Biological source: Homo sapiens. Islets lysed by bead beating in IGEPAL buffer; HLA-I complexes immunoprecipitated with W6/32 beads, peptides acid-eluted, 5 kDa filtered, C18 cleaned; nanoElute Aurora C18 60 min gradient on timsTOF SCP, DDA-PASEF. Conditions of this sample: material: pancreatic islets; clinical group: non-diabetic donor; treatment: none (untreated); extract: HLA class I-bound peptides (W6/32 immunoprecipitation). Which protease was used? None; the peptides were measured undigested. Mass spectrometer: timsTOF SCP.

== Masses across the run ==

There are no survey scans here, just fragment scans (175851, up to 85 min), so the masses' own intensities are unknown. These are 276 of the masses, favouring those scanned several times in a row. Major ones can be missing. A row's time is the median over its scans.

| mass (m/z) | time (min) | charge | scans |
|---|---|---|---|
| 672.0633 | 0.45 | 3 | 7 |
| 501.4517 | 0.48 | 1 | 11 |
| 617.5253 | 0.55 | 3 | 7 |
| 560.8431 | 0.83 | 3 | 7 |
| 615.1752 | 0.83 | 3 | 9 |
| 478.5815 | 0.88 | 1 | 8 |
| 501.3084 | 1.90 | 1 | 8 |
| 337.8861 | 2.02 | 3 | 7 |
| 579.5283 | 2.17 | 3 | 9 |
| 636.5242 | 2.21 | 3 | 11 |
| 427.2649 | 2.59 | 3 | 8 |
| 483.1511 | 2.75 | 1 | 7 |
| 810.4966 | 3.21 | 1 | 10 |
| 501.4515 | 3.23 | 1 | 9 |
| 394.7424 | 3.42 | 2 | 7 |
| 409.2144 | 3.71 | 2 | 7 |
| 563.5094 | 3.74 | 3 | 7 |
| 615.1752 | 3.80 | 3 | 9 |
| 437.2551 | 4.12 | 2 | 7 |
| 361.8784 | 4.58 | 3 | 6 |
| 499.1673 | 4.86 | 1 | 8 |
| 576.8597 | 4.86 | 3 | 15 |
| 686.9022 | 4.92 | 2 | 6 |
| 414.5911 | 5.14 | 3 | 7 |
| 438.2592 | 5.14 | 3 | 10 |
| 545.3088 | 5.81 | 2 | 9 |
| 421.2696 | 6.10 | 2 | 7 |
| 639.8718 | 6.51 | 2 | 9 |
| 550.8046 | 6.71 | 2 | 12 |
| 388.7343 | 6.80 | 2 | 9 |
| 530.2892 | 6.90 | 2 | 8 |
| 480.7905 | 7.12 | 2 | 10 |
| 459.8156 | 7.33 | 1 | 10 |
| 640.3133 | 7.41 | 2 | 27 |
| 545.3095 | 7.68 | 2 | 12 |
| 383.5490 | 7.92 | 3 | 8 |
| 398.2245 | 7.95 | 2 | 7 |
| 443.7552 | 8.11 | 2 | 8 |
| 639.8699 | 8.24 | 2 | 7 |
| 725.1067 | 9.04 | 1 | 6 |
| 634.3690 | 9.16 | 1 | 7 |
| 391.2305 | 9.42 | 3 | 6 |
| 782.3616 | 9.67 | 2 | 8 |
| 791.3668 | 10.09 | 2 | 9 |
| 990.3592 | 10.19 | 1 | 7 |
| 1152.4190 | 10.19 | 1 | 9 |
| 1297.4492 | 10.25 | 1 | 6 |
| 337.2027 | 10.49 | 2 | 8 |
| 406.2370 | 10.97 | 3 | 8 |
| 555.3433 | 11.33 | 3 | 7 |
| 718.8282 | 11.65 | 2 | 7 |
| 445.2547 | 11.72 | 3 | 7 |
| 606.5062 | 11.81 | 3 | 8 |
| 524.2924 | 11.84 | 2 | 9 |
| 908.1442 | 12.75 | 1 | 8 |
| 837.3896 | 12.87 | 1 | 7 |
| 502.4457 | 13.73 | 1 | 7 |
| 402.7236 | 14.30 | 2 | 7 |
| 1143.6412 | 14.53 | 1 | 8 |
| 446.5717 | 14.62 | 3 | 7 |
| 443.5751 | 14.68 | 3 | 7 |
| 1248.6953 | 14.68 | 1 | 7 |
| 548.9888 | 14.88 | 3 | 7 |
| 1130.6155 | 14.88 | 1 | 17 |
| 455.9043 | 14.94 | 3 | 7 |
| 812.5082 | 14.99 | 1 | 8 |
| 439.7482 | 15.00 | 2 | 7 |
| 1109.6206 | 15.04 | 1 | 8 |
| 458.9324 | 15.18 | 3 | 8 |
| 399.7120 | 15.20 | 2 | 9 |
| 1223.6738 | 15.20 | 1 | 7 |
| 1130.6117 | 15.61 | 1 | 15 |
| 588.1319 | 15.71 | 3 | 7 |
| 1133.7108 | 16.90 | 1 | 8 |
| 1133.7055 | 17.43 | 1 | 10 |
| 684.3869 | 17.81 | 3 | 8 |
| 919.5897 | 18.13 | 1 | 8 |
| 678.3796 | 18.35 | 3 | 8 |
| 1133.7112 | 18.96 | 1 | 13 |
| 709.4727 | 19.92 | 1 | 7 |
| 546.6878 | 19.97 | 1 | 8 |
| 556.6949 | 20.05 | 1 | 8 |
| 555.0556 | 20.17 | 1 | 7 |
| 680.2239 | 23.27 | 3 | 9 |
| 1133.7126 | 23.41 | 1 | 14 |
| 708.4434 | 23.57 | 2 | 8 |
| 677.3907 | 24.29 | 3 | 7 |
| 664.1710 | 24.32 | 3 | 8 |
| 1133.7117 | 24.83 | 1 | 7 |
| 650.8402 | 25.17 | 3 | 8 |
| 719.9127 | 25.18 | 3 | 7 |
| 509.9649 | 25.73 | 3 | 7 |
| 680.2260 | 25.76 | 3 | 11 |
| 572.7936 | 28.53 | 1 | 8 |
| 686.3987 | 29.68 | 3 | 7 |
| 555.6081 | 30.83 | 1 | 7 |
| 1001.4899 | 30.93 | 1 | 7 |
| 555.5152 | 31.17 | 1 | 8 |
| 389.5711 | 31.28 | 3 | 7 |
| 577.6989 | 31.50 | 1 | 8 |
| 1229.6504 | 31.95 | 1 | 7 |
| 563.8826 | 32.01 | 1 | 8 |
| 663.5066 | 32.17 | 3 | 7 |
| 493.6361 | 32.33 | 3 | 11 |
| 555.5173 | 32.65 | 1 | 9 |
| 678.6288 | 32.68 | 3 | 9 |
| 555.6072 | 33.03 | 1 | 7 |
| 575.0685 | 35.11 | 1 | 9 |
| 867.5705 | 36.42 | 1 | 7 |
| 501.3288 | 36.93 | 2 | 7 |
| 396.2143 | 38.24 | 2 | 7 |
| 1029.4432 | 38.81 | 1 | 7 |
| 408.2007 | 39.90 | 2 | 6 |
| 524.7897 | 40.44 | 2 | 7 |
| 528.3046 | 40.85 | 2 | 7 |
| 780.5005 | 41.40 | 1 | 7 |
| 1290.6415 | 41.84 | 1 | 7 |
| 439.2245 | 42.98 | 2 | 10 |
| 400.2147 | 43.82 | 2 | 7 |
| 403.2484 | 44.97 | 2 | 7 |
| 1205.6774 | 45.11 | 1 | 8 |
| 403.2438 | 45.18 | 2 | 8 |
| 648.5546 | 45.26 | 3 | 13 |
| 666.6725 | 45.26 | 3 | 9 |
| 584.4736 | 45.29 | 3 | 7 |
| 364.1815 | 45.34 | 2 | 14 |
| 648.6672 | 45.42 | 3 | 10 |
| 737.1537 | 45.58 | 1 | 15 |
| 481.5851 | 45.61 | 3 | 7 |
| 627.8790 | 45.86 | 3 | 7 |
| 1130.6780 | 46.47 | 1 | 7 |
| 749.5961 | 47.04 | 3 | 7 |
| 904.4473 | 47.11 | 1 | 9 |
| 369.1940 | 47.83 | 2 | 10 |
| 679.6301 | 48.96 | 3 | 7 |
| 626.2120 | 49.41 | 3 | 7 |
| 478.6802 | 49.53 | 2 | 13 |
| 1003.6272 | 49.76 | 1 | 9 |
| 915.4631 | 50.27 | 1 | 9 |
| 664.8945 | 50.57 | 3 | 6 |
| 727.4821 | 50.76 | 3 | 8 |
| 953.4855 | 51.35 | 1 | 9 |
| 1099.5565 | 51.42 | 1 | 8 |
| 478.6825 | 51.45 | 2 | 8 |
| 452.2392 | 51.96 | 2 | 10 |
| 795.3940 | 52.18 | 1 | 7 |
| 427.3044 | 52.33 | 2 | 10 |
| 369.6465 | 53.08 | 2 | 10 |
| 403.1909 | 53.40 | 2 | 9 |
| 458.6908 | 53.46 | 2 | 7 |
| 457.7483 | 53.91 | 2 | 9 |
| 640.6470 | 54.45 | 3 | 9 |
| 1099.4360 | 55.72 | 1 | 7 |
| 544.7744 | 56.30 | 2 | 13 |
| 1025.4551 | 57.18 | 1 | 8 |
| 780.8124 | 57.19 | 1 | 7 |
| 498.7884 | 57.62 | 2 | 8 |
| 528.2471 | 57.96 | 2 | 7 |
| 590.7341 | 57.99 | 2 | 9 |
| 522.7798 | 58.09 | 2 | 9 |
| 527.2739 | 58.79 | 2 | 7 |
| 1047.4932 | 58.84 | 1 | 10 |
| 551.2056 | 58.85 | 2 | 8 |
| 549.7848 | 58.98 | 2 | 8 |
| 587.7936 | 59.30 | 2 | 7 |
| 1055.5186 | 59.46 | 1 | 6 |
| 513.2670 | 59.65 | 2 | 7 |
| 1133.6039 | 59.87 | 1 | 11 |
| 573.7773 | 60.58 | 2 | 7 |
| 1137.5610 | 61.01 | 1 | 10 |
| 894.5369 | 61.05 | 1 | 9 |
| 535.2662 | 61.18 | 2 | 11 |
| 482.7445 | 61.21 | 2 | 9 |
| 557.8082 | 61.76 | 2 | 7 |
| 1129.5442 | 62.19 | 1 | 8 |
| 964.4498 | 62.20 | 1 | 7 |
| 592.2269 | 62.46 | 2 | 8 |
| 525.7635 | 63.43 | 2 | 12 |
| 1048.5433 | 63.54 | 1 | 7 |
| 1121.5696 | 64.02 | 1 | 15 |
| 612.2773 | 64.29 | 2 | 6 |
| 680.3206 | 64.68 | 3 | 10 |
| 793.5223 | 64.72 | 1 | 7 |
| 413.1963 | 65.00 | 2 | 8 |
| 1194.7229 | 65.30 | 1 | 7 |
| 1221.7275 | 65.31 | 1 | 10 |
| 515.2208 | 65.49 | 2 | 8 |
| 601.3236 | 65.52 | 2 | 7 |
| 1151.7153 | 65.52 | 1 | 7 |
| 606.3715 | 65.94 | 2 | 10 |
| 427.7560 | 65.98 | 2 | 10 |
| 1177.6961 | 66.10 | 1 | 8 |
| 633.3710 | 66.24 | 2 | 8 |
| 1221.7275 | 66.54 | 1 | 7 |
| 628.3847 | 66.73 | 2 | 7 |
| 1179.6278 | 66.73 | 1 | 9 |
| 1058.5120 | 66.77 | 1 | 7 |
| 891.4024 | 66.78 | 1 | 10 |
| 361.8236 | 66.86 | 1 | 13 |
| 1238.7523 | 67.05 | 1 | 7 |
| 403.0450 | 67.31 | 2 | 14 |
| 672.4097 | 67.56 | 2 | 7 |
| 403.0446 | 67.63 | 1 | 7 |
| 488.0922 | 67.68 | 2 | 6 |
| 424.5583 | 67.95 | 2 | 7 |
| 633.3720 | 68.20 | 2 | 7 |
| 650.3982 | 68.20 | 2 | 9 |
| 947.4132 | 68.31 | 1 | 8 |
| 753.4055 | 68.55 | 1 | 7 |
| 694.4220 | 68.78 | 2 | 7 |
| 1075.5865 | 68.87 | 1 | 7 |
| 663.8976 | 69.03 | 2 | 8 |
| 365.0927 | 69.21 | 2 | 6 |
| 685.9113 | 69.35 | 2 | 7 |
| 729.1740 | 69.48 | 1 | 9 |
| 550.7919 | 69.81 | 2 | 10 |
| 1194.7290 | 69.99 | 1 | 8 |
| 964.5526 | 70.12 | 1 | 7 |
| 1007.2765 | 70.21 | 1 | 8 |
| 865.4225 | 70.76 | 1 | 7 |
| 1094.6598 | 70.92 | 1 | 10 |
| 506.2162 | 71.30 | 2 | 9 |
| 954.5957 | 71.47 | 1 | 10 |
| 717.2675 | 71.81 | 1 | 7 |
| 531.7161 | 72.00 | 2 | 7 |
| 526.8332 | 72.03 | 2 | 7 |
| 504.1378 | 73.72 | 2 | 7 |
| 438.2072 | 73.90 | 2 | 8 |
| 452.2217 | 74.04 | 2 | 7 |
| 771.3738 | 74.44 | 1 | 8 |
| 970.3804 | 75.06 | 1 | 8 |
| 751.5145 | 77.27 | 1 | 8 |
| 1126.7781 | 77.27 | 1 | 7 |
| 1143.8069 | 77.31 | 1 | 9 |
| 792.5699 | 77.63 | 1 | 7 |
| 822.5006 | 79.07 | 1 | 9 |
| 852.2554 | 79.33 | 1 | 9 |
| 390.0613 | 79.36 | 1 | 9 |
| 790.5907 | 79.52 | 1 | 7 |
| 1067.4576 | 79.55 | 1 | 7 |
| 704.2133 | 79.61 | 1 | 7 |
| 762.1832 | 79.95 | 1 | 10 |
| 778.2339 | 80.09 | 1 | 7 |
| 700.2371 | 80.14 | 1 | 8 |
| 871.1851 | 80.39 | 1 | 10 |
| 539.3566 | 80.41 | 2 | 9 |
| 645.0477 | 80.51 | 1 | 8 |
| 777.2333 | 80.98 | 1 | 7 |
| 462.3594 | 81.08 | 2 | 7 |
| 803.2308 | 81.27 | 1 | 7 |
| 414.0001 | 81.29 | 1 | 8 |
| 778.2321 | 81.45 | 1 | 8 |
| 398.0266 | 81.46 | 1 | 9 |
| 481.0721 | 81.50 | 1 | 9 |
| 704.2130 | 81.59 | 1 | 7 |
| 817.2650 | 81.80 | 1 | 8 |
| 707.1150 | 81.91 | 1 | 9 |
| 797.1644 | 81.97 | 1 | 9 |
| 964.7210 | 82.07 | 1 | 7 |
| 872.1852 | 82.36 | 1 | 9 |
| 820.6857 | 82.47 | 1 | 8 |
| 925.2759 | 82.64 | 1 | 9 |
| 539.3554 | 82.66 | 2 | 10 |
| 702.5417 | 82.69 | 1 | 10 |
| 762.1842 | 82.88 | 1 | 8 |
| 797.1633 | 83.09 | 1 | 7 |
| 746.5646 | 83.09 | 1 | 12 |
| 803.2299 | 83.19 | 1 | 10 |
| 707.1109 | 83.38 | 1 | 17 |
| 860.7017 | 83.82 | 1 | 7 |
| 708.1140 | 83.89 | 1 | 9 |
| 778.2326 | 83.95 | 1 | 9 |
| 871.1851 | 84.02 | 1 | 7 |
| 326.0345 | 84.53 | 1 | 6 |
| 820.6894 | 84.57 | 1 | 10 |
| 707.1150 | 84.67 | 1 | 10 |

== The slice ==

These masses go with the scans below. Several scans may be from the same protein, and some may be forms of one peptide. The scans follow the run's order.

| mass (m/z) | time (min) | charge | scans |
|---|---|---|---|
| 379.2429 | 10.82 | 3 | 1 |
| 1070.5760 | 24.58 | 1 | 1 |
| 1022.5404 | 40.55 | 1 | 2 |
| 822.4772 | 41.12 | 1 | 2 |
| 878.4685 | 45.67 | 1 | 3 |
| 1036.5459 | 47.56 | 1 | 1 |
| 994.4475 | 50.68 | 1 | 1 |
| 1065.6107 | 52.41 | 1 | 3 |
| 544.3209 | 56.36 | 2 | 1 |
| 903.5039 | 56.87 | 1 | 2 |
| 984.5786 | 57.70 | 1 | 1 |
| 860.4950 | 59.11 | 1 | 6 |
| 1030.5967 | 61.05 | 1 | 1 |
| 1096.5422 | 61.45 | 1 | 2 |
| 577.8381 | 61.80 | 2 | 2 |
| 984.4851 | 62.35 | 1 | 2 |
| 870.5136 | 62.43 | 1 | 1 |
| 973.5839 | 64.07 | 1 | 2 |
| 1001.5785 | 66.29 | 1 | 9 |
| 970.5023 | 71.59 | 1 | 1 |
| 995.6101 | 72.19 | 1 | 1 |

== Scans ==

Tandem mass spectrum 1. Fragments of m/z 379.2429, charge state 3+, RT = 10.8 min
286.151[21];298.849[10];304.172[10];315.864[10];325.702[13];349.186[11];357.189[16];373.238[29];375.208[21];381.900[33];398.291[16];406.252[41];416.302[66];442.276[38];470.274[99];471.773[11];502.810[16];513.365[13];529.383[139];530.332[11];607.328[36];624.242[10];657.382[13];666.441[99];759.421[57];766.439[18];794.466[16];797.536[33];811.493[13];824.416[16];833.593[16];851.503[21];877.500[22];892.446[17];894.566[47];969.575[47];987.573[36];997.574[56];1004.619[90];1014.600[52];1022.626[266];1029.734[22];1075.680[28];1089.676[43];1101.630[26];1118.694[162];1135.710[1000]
Possible peptides:
- ERALHIRKL [0.99]
Peak labels:
precursor	1135.710
y4	529.383
b4	470.274
y5	666.441
b8	1004.619
y3	416.302
a4	442.276
b8-NH3	987.573
b5	607.328
precursor-H2O 3+	373.238
b2	286.151
b3	357.189
y3-H2O	398.291
b8 2+	502.810
b5 2+	304.172

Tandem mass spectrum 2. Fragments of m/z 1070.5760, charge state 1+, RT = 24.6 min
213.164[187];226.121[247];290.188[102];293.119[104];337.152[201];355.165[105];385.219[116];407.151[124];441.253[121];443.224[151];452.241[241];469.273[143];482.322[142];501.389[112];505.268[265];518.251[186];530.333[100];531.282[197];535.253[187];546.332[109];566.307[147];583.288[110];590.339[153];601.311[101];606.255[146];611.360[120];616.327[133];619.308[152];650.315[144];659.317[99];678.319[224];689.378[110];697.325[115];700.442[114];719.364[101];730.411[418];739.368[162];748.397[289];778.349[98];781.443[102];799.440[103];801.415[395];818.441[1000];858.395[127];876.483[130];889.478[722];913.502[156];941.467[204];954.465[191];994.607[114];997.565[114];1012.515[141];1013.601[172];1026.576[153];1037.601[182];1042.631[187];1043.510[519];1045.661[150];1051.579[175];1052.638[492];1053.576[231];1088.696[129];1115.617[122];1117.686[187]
Possible peptides:
- VLYENKAAY [0.90]
Peak labels:
b7	818.441
b8	889.478
b7-NH3	801.415
b4	505.268
y4	452.241
y6-NH3	678.319
y8-NH3	954.465
b2	213.164
int(YENK)	535.253
b5	619.308
int(ENKA)	443.224
y5	566.307
y7	858.395
int(YEN)	407.151
int(NKAA)	385.219
b5-H2O	601.311

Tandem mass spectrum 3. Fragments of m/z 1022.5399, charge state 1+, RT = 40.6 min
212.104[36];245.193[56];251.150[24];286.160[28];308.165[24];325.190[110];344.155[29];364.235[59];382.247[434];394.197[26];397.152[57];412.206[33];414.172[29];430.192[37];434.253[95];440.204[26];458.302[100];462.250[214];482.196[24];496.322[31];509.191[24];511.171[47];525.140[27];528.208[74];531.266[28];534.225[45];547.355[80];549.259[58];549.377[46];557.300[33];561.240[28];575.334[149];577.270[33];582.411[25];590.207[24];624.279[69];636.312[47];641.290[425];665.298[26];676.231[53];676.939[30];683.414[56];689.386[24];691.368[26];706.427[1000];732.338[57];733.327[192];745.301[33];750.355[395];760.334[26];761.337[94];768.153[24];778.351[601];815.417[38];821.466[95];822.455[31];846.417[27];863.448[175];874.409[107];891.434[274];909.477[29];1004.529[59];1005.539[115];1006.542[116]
Possible peptides:
- NSDPNLHLL [0.99]
Peak labels:
y6	706.427
b7	778.351
y3	382.247
b6	641.290
a7	750.355
b8	891.434
int(PNLH)	462.250
a8	863.448
int(PNLHL)	575.334
int(PNL)	325.190
b8-NH3	874.409
y7	821.466
b7-NH3	761.337
b5	528.208
b6-NH3	624.279
y3-H2O	364.235
precursor-H2O	1004.529
y2	245.193
b5-NH3	511.171
int(PN)	212.104
b4	414.172
b7-H2O	760.334
int(LH)	251.150

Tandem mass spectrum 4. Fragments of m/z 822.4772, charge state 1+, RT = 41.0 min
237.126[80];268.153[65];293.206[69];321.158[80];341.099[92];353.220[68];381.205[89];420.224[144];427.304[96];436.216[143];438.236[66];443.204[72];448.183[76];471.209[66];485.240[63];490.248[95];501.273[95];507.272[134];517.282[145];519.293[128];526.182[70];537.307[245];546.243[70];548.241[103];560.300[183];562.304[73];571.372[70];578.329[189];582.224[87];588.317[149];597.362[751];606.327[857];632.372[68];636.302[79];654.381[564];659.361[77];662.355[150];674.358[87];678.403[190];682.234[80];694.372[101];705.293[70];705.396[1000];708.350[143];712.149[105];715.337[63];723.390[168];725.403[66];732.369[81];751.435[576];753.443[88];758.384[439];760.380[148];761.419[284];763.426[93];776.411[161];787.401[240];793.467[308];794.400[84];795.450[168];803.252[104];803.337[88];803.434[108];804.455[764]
Possible peptides:
- APGPPSVVV [0.98]
Peak labels:
b8	705.396
b7	606.327
precursor-H2O	804.455
y6	597.362
y8	751.435
y7	654.381
a7	578.329
b7-H2O	588.317
b5	420.224
int(PGPPS)	436.216

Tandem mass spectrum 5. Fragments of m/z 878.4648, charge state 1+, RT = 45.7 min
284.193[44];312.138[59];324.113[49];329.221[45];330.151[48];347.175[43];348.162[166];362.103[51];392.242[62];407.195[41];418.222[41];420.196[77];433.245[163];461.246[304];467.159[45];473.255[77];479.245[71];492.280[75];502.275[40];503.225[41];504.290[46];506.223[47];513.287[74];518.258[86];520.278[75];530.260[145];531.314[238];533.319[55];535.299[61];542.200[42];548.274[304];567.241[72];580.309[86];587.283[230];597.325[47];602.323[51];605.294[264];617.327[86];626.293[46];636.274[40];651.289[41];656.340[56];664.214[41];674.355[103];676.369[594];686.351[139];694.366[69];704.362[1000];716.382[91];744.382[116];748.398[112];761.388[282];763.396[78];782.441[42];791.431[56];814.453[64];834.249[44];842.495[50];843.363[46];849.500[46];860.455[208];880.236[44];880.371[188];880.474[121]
Possible peptides:
- SPYLSGVGV [0.99]
Peak labels:
b7	704.362
y7-H2O	676.369
b4	461.246
b5	548.274
b8	761.388
b6	605.294
y6	531.314
b6-H2O	587.283
precursor-H2O	860.455
b3	348.162
a4	433.245
b5-H2O	530.260
b7-H2O	686.351
int(PYLSGV)	617.327
int(PYLSG)	518.258
a5	520.278
y7	694.366
y8	791.431
y5	418.222

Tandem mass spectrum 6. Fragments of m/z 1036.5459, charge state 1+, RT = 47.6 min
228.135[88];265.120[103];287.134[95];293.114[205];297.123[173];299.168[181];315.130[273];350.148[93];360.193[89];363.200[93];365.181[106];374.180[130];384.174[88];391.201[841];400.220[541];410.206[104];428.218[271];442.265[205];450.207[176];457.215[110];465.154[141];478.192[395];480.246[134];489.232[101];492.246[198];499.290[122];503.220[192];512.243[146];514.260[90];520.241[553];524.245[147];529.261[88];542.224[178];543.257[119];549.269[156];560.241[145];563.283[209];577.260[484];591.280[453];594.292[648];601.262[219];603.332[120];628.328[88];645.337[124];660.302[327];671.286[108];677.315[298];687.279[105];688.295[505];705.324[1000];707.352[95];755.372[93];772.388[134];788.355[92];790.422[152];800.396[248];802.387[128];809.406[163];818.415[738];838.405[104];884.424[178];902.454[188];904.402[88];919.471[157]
Possible peptides:
- NLYEGQITV [0.99]
Peak labels:
b6	705.324
b3	391.201
b7	818.415
b4	520.241
int(GQIT)	400.220
b6-NH3	688.295
b5	577.260
int(YEGQ)	478.192
int(EGQ)	315.130
int(EGQI)	428.218
b7-H2O	800.396
y4-H2O	442.265
int(YE)	293.114
a4	492.246
b4-NH3	503.220
int(GQI)	299.168
int(EGQ-H2O)	297.123
y7	809.406
b8	919.471
a5	549.269
a7	790.422
b5-NH3	560.241
y5-H2O	499.290
int(YE-CO)	265.120
a3	363.200
b2	228.135
y6-H2O	628.328

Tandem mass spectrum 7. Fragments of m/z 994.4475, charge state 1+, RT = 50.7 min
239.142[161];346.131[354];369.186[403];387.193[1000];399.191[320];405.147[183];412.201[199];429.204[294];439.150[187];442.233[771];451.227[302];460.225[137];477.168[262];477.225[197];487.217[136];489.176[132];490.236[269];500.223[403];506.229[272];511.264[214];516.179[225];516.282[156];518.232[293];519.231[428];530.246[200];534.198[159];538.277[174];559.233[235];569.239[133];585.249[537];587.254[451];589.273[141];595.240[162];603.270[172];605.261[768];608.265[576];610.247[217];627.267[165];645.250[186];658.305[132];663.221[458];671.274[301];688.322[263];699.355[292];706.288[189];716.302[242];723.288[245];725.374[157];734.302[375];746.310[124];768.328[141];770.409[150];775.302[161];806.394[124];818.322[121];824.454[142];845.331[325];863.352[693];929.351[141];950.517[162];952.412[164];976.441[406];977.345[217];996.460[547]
Possible peptides:
- SLADMSEEL [0.99]
Peak labels:
b4	387.193
b6	605.261
b8	863.352
y5	608.265
b6-H2O	587.254
precursor-H2O	976.441
b5-H2O	500.223
b4-H2O	369.186
b7	734.302
int(SEE)	346.131
b8-H2O	845.331
b5	518.232
a5	490.236
int(MSEE)	477.168
y6	723.288
b7-H2O	716.302
y4	477.225
int(ADMS)	405.147

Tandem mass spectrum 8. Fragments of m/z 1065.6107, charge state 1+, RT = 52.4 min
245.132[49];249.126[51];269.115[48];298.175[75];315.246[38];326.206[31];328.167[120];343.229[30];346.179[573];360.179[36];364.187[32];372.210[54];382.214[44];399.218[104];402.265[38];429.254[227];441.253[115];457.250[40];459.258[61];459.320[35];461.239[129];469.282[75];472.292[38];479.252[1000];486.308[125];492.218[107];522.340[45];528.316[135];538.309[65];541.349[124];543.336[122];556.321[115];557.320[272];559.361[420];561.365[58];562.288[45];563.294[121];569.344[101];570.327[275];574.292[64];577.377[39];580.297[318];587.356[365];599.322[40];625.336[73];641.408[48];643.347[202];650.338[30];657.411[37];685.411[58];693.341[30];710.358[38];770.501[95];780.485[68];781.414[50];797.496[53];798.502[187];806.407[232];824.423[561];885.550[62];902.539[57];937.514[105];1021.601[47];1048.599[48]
Possible peptides:
- KLPFTPLSY [0.99]
Peak labels:
y4	479.252
int(PFT)	346.179
y7	824.423
a5	559.361
b5	587.356
y5	580.297
b5-NH3	570.327
y7-H2O	806.407
int(PFTPLS)	643.347
y4-H2O	461.239
b4	486.308
int(PFT-H2O)	328.167
int(PFTPL)	556.321
y8	937.514
b5-H2O	569.344
int(PLS)	298.175
b4-NH3	469.282
int(LPFT)	459.258
b7	797.496
int(FT)	249.126
int(PF)	245.132
y2	269.115
y5-H2O	562.288
y3-H2O	364.187

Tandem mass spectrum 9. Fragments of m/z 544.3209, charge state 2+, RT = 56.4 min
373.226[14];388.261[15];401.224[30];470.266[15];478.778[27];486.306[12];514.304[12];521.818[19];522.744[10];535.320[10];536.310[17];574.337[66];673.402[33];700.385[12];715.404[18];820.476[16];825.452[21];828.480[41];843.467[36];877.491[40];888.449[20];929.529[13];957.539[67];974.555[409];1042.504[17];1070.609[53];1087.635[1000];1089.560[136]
Possible peptides:
- LPGFVWKQL [0.99]
Peak labels:
precursor	1087.635
y8	974.555
y8-NH3	957.539
y4	574.337
b7	828.480
y7	877.491
y5	673.402
int(PGFV)	401.224
b8 2+	478.778
int(PGFVWK)	715.404
y6	820.476
b8-NH3 2+	470.266
y3	388.261
a5	486.306
b5	514.304
b6	700.385
precursor-H2O 2+	535.320

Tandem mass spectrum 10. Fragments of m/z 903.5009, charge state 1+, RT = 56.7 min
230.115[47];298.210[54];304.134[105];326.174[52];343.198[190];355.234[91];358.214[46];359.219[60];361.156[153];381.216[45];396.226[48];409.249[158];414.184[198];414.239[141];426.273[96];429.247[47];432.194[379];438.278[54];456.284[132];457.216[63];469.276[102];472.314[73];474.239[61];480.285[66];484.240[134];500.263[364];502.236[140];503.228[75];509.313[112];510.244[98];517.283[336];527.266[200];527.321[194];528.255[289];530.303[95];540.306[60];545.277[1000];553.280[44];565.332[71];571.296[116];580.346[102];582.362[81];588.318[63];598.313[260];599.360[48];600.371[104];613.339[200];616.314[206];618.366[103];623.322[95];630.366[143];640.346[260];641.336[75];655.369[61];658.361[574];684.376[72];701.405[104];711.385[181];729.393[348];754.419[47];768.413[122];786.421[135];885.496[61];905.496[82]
Possible peptides:
- AMTQLLAGV [0.95]
Peak labels:
b5	545.277
b6	658.361
b4	432.194
b7	729.393
a5	517.283
b5-NH3	528.255
b6-H2O	640.346
b5-H2O	527.266
b4-H2O	414.184
int(TQL)	343.198
b7-H2O	711.385
int(MTQ)	361.156
a6	630.366
b8	786.421
int(TQLL)	456.284
b8-H2O	768.413
b3	304.134
y6	600.371
a7	701.405
int(QLLA)	426.273
int(QLL)	355.234
b6-NH3	641.336
y5	472.314
int(MTQL)	474.239
precursor-H2O	885.496
int(LLA)	298.210
int(TQ)	230.115

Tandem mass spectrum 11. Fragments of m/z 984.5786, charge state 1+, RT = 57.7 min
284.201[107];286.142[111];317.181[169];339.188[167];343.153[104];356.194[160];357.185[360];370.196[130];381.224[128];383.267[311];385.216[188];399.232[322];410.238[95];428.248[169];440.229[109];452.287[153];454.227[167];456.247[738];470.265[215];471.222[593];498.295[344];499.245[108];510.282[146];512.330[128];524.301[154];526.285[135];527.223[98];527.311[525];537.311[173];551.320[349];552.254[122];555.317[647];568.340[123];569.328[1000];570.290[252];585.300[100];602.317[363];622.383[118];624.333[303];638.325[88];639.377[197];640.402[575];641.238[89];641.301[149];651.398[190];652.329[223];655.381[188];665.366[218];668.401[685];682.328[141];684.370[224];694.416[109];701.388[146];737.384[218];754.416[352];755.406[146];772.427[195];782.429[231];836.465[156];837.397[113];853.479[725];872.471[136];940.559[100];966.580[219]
Possible peptides:
- LVAVDGINAL [0.99]
Peak labels:
b9	853.479
b7	668.401
b6	555.317
a7	640.402
y6	602.317
y8-H2O	754.416
b5	498.295
b4	383.267
y7-NH3	684.370
precursor-H2O	966.580
y5-NH3	470.265
y8	772.427
int(VAVD)	385.216
b6-H2O	537.311
y3	317.181
int(GINA)	356.194
b9-NH3	836.465
y7	701.388
y8-NH3	755.406
int(AVD)	286.142
b3	284.201
y6-NH3	585.300

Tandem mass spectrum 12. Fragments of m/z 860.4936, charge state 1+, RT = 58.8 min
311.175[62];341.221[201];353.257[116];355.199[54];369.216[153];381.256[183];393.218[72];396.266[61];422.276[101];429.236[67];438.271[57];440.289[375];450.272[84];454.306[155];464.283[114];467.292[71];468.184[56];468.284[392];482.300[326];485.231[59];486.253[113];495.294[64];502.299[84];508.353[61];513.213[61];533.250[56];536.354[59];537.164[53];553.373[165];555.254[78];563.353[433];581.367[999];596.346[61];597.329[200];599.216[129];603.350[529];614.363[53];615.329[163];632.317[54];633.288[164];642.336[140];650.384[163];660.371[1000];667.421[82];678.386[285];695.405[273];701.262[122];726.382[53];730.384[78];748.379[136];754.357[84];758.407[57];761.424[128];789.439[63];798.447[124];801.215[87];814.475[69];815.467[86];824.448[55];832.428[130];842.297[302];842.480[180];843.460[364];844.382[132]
Possible peptides:
- VTGPILNF [0.98]
Peak labels:
y6	660.371
b6	581.367
y5	603.350
b6-H2O	563.353
b5	468.284
a5	440.289
precursor-NH3	843.460
b7-NH3	678.386
b7	695.405
int(ILN)	341.221
int(GPIL)	381.256
precursor-H2O	842.480
a6	553.373
int(TGPI)	369.216
y7	761.424
b5-H2O	450.272
a7	667.421
y3	393.218
int(PILN)	438.271
b4	355.199

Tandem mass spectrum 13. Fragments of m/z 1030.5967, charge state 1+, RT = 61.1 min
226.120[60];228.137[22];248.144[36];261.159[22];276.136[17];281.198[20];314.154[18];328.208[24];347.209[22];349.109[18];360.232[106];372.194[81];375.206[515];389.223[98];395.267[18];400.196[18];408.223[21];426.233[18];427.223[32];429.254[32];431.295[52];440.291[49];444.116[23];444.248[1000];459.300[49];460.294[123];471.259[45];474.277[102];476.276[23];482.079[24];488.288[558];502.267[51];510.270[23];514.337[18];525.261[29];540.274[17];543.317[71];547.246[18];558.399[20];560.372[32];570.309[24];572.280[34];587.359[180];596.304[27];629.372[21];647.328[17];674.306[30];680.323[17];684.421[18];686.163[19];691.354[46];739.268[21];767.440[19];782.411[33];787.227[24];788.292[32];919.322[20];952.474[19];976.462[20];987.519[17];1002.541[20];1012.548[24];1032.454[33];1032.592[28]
Possible peptides:
- VQFLVPQSI [0.99]
Peak labels:
y4	444.248
b4	488.288
b3	375.206
b5	587.359
a4	460.294
int(FLV)	360.232
int(QFL)	389.223
y5	543.317
int(PQ)	226.120
b4-NH3	471.259
int(QF-CO)	248.144
y4-NH3	427.223
a3	347.209
b2	228.137
int(FL)	261.159
y4-H2O	426.233
b6	684.421
int(QF)	276.136

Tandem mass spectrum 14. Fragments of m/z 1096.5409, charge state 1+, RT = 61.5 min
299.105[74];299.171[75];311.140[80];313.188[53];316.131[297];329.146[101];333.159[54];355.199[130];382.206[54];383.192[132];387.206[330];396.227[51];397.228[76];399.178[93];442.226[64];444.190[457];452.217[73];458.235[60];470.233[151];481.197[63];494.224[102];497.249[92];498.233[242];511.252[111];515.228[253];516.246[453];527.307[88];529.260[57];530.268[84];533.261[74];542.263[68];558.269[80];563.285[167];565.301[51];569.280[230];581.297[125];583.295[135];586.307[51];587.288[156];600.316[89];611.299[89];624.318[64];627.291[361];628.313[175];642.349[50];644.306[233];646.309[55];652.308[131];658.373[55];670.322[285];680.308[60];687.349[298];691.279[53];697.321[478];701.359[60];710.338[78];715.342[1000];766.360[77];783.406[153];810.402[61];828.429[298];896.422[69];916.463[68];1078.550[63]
Possible peptides:
- SLWEQALSY [0.99]
Peak labels:
b6	715.342
b6-H2O	697.321
int(WEQ)	444.190
b4	516.246
b5-NH3	627.291
b3	387.206
b7	828.429
a6	687.349
int(WE)	316.131
int(WEQA)	515.228
b4-H2O	498.233
b5	644.306
y5-H2O	563.285
y5	581.297
int(EQA)	329.146
int(EQA-H2O)	311.140
y6	710.338
y7	896.422
int(EQAL)	442.226
b7-H2O	810.402
y3	382.206
int(QAL)	313.188

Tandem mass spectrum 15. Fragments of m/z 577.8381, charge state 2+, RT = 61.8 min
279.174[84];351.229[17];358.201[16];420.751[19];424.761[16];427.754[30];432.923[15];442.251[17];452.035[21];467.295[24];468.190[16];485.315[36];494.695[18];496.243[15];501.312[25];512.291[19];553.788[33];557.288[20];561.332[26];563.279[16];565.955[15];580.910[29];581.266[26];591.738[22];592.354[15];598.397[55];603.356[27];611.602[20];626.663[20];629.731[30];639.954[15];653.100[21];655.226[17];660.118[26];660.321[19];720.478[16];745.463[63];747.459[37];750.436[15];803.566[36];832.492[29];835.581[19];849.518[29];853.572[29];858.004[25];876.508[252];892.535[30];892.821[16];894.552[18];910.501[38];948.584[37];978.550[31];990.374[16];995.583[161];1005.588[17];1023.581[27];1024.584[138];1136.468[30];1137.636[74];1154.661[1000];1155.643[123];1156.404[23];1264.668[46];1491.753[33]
Possible peptides:
- KLKDIFMFI [0.99]
Peak labels:
precursor	1154.661
b7	876.508
a8	995.583
y2	279.174
b6	745.463
b5	598.397
b4	485.315
b8	1023.581
b4-H2O	467.295
y4	557.288
b8 2+	512.291
b8-H2O	1005.588

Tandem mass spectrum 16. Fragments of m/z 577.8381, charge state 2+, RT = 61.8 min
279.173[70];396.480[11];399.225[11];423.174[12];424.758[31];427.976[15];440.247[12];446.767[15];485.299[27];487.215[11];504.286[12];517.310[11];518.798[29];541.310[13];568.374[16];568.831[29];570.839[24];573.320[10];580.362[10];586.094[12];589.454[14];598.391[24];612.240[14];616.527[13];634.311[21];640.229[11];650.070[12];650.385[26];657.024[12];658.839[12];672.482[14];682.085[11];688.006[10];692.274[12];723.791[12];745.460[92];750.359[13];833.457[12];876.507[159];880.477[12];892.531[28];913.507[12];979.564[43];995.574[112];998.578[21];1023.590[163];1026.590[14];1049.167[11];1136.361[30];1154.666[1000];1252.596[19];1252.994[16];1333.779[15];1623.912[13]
The same precursor as scan 15 and at about the same time. Recurring here: that scan's b5, b6, b7, b8 and y2.
Possible peptides:
- KLKDIFMFI [0.99]
Peak labels:
precursor	1154.666
b8	1023.590
b7	876.507
a8	995.574
b6	745.460
y2	279.173
precursor-H2O 2+	568.831
b4	485.299
b5	598.391
y8	1026.590
int(KDIF)	504.286
y7	913.507
b5-H2O	580.362

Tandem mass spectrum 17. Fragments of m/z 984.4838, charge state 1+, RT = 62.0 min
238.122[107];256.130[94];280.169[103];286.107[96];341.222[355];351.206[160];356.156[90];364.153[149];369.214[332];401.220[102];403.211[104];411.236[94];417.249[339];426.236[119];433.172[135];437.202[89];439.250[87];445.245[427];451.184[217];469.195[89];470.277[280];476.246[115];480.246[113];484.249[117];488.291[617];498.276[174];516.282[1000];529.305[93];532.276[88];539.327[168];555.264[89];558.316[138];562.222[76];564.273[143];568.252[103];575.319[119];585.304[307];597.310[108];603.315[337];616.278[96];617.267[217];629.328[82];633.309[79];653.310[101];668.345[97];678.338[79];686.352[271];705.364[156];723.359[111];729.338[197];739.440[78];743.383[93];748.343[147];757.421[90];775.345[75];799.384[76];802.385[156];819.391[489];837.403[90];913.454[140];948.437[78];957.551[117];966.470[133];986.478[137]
Possible peptides:
- APSLFSTDF [0.99]
Peak labels:
b5	516.282
a5	488.291
b8	819.391
int(PSLF)	445.245
a4	341.222
b6	603.315
b4	369.214
b6-H2O	585.304
b7-H2O	686.352
y4-H2O	451.184
b5-H2O	498.276
b4-H2O	351.206
y3-H2O	364.153
a6	575.319
b3	256.130
y4	469.195
int(PSLFS)	532.276

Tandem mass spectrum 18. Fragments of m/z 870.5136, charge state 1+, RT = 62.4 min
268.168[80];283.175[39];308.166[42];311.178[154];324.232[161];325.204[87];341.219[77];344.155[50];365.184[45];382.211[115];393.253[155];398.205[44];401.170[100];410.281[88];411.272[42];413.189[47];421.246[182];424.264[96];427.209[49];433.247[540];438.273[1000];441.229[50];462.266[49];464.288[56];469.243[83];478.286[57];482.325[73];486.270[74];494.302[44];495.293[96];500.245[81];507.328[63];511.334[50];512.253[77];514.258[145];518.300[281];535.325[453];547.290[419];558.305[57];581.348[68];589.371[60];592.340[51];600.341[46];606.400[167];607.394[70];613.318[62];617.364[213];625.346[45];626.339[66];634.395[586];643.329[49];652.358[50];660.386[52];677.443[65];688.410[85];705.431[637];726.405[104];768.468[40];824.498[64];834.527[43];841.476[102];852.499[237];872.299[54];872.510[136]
Possible peptides:
- PLINPVAF [0.99]
Peak labels:
b4	438.273
b7	705.431
b6	634.395
y4	433.247
b5	535.325
y5	547.290
b5-NH3	518.300
precursor-H2O	852.499
b6-NH3	617.364
b4-NH3	421.246
a6	606.400
b3	324.232
int(NPV)	311.178
int(NPVA)	382.211
int(INPV)	424.264
a4	410.281
b7-NH3	688.410
int(PVA)	268.168
int(LIN)	341.219
a6 M+1	607.394
a7	677.443
a5	507.328

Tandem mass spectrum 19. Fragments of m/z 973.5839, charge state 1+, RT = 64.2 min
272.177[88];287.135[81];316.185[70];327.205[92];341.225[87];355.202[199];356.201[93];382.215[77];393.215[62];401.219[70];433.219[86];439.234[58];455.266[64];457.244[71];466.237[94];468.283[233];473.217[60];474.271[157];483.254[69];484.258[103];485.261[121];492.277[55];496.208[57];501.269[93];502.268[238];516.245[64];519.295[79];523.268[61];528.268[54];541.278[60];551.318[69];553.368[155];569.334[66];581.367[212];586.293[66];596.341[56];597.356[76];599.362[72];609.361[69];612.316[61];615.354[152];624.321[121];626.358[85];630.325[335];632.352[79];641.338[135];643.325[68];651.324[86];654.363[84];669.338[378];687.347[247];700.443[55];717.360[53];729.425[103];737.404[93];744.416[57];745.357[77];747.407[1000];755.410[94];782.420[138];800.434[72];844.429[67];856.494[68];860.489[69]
Possible peptides:
- LLPTGVFQV [0.99]
Peak labels:
y7	747.407
int(PTGVFQ)	630.325
int(PTGVF)	502.268
b6	581.367
int(PTGV)	355.202
y4-H2O	474.271
a6	553.368
int(PTGV) M+1	356.201
y8	860.489
b8	856.494
y3	393.215
y4	492.277

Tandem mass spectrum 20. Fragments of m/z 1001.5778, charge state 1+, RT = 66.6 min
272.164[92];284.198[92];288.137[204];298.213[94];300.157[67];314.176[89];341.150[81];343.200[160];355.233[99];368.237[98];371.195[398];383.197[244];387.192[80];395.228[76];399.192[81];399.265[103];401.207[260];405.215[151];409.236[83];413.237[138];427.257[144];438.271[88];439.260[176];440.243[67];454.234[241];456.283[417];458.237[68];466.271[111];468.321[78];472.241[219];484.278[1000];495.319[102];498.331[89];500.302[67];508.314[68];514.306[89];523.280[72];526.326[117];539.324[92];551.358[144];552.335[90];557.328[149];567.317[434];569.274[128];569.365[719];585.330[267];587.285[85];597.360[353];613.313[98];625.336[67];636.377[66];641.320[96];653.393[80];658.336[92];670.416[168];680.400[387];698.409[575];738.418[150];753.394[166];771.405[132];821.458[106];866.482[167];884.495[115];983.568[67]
Possible peptides:
- LLAEGITWV [0.99]
Peak labels:
b5	484.278
a6	569.365
b7	698.409
a5	456.283
int(LAEG)	371.195
b7-H2O	680.400
b6	597.360
int(EGIT)	401.207
a7	670.416
b8-H2O	866.482
y3	405.215
b4	427.257
b8	884.495
b5-H2O	466.271
a4	399.265
b3	298.213
int(GIT)	272.164
int(LAE)	314.176
int(GITW)	458.237
precursor-H2O	983.568
int(EGI)	300.157

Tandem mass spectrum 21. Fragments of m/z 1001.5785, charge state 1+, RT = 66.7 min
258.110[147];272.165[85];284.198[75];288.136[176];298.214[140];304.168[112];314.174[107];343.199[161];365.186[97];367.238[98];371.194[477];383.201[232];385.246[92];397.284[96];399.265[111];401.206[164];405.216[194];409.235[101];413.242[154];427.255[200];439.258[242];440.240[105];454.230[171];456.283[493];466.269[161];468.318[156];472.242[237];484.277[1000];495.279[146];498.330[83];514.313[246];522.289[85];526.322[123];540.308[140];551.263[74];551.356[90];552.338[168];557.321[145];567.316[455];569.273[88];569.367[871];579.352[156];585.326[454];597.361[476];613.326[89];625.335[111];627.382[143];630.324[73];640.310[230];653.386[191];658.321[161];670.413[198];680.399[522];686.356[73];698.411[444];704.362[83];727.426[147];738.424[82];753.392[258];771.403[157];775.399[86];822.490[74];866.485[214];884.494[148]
Same precursor as scan 20 and at about the same time. The peaks in common include scan 20's b3, b4, b5, b6, b7, b8 and y3.
Possible peptides:
- LLAEGITWV [0.99]
Peak labels:
b5	484.277
a6	569.367
b7-H2O	680.399
a5	456.283
int(LAEG)	371.194
b6	597.361
b7	698.411
b8-H2O	866.485
b4	427.255
a7	670.413
y3	405.216
int(EGIT)	401.206
b5-H2O	466.269
b6-H2O	579.352
b8	884.494
int(AEG)	258.110
b3	298.214
y2	304.168
a4	399.265
int(LAE)	314.174
y7	775.399
int(GIT)	272.165
y6	704.362
y6-H2O	686.356

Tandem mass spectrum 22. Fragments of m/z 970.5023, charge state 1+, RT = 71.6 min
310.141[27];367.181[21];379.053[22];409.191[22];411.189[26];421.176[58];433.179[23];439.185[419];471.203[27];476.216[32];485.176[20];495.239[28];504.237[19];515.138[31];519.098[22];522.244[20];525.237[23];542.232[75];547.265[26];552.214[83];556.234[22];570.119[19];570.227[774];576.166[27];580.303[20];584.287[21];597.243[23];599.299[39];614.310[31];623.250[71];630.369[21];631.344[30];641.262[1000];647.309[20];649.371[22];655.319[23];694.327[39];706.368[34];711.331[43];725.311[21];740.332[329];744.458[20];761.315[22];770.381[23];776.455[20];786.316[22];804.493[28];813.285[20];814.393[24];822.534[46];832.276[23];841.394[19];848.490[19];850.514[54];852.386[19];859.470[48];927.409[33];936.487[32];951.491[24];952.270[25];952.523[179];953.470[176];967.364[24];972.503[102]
Possible peptides:
- (-17.03)-QPTEMAVVL [0.99]
Peak labels:
b6	641.262
b5	570.227
b4	439.185
b7	740.332
precursor-NH3	953.470
b5-H2O	552.214
a5	542.232
b6-H2O	623.250
b4-H2O	421.176
y8	859.470
b3	310.141
a4	411.189
int(TEMA)	433.179

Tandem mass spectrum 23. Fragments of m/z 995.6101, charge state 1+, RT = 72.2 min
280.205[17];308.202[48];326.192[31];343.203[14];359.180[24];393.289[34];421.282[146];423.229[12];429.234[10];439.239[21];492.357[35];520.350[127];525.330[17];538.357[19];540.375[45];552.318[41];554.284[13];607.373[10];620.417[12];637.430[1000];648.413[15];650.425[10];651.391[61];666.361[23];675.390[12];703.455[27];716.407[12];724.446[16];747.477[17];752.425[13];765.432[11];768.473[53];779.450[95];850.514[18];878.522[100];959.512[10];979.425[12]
Possible peptides:
- NLMPPLLVV [0.99]
Peak labels:
y6	637.430
int(PPLL)	421.282
int(PPLLV)	520.350
b8	878.522
b7	779.450
y7	768.473
int(PPL)	308.202
y5	540.375
b3	359.180
b6	666.361
int(LMPP)	439.239
a8	850.514

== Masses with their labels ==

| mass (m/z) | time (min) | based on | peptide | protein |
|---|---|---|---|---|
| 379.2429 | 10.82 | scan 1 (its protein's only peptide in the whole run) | ERALHIRKL | SRGAP1 (rests on one peptide) |
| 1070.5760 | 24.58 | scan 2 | VLYENKAAY | NIBAN2 |
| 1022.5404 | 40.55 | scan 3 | NSDPNLHLL | NIBAN2 |
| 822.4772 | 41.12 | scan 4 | APGPPSVVV | MRTFA |
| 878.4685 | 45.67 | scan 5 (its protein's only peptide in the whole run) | SPYLSGVGV | SLC6A20 (rests on one peptide) |
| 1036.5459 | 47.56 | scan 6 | NLYEGQITV | ABCA3 |
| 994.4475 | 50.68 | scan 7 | SLADMSEEL | HECTD3 |
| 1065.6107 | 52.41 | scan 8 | KLPFTPLSY | TMCO1 |
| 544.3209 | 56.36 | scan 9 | LPGFVWKQL | HECTD3 |
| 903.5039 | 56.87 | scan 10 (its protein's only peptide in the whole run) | AMTQLLAGV | TNC (rests on one peptide) |
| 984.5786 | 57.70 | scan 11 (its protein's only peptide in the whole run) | LVAVDGINAL | DAP3 (rests on one peptide) |
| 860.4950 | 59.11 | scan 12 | VTGPILNF | ANPEP |
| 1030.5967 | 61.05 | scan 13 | VQFLVPQSI | FERRY3 |
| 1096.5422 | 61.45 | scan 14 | SLWEQALSY | VPS11 |
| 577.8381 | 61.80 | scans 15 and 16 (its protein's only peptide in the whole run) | KLKDIFMFI | PDS5B (rests on one peptide) |
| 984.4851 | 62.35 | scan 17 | APSLFSTDF | MRTFA |
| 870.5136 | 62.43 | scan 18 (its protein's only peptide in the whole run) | PLINPVAF | ABTB1 (rests on one peptide) |
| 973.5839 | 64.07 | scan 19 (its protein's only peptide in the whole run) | LLPTGVFQV | PHF11 (rests on one peptide) |
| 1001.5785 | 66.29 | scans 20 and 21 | LLAEGITWV | TMCO1 |
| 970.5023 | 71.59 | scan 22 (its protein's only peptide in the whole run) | (-17.03)-QPTEMAVVL | GPRC5B (rests on one peptide) |
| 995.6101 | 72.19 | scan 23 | NLMPPLLVV | VPS11 |

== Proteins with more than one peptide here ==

- Scans 2 and 3: 2 peptides of Protein Niban 2 (NIBAN2, Q96TA1). These scans cover residues 99-107 and 573-581 of its 746 residues.
- Scans 4 and 17: 2 peptides of Myocardin-related transcription factor A (MRTFA, Q969V6). These scans cover residues 615-623 and 909-917 of its 931 residues.
- Scans 7 and 9: 2 peptides of E3 ubiquitin-protein ligase HECTD3 (HECTD3, Q5T447). These scans cover residues 547-555 and 619-627 of its 861 residues.
- Scans 8, 20 and 21: 2 peptides of Calcium load-activated calcium channel (TMCO1, Q9UM00). These scans cover residues 71-79 and 167-175 of its 239 residues.
- Scans 14 and 23: 2 peptides of Vacuolar protein sorting-associated protein 11 homolog (VPS11, Q9H270). These scans cover residues 718-726 and 749-757 of its 941 residues.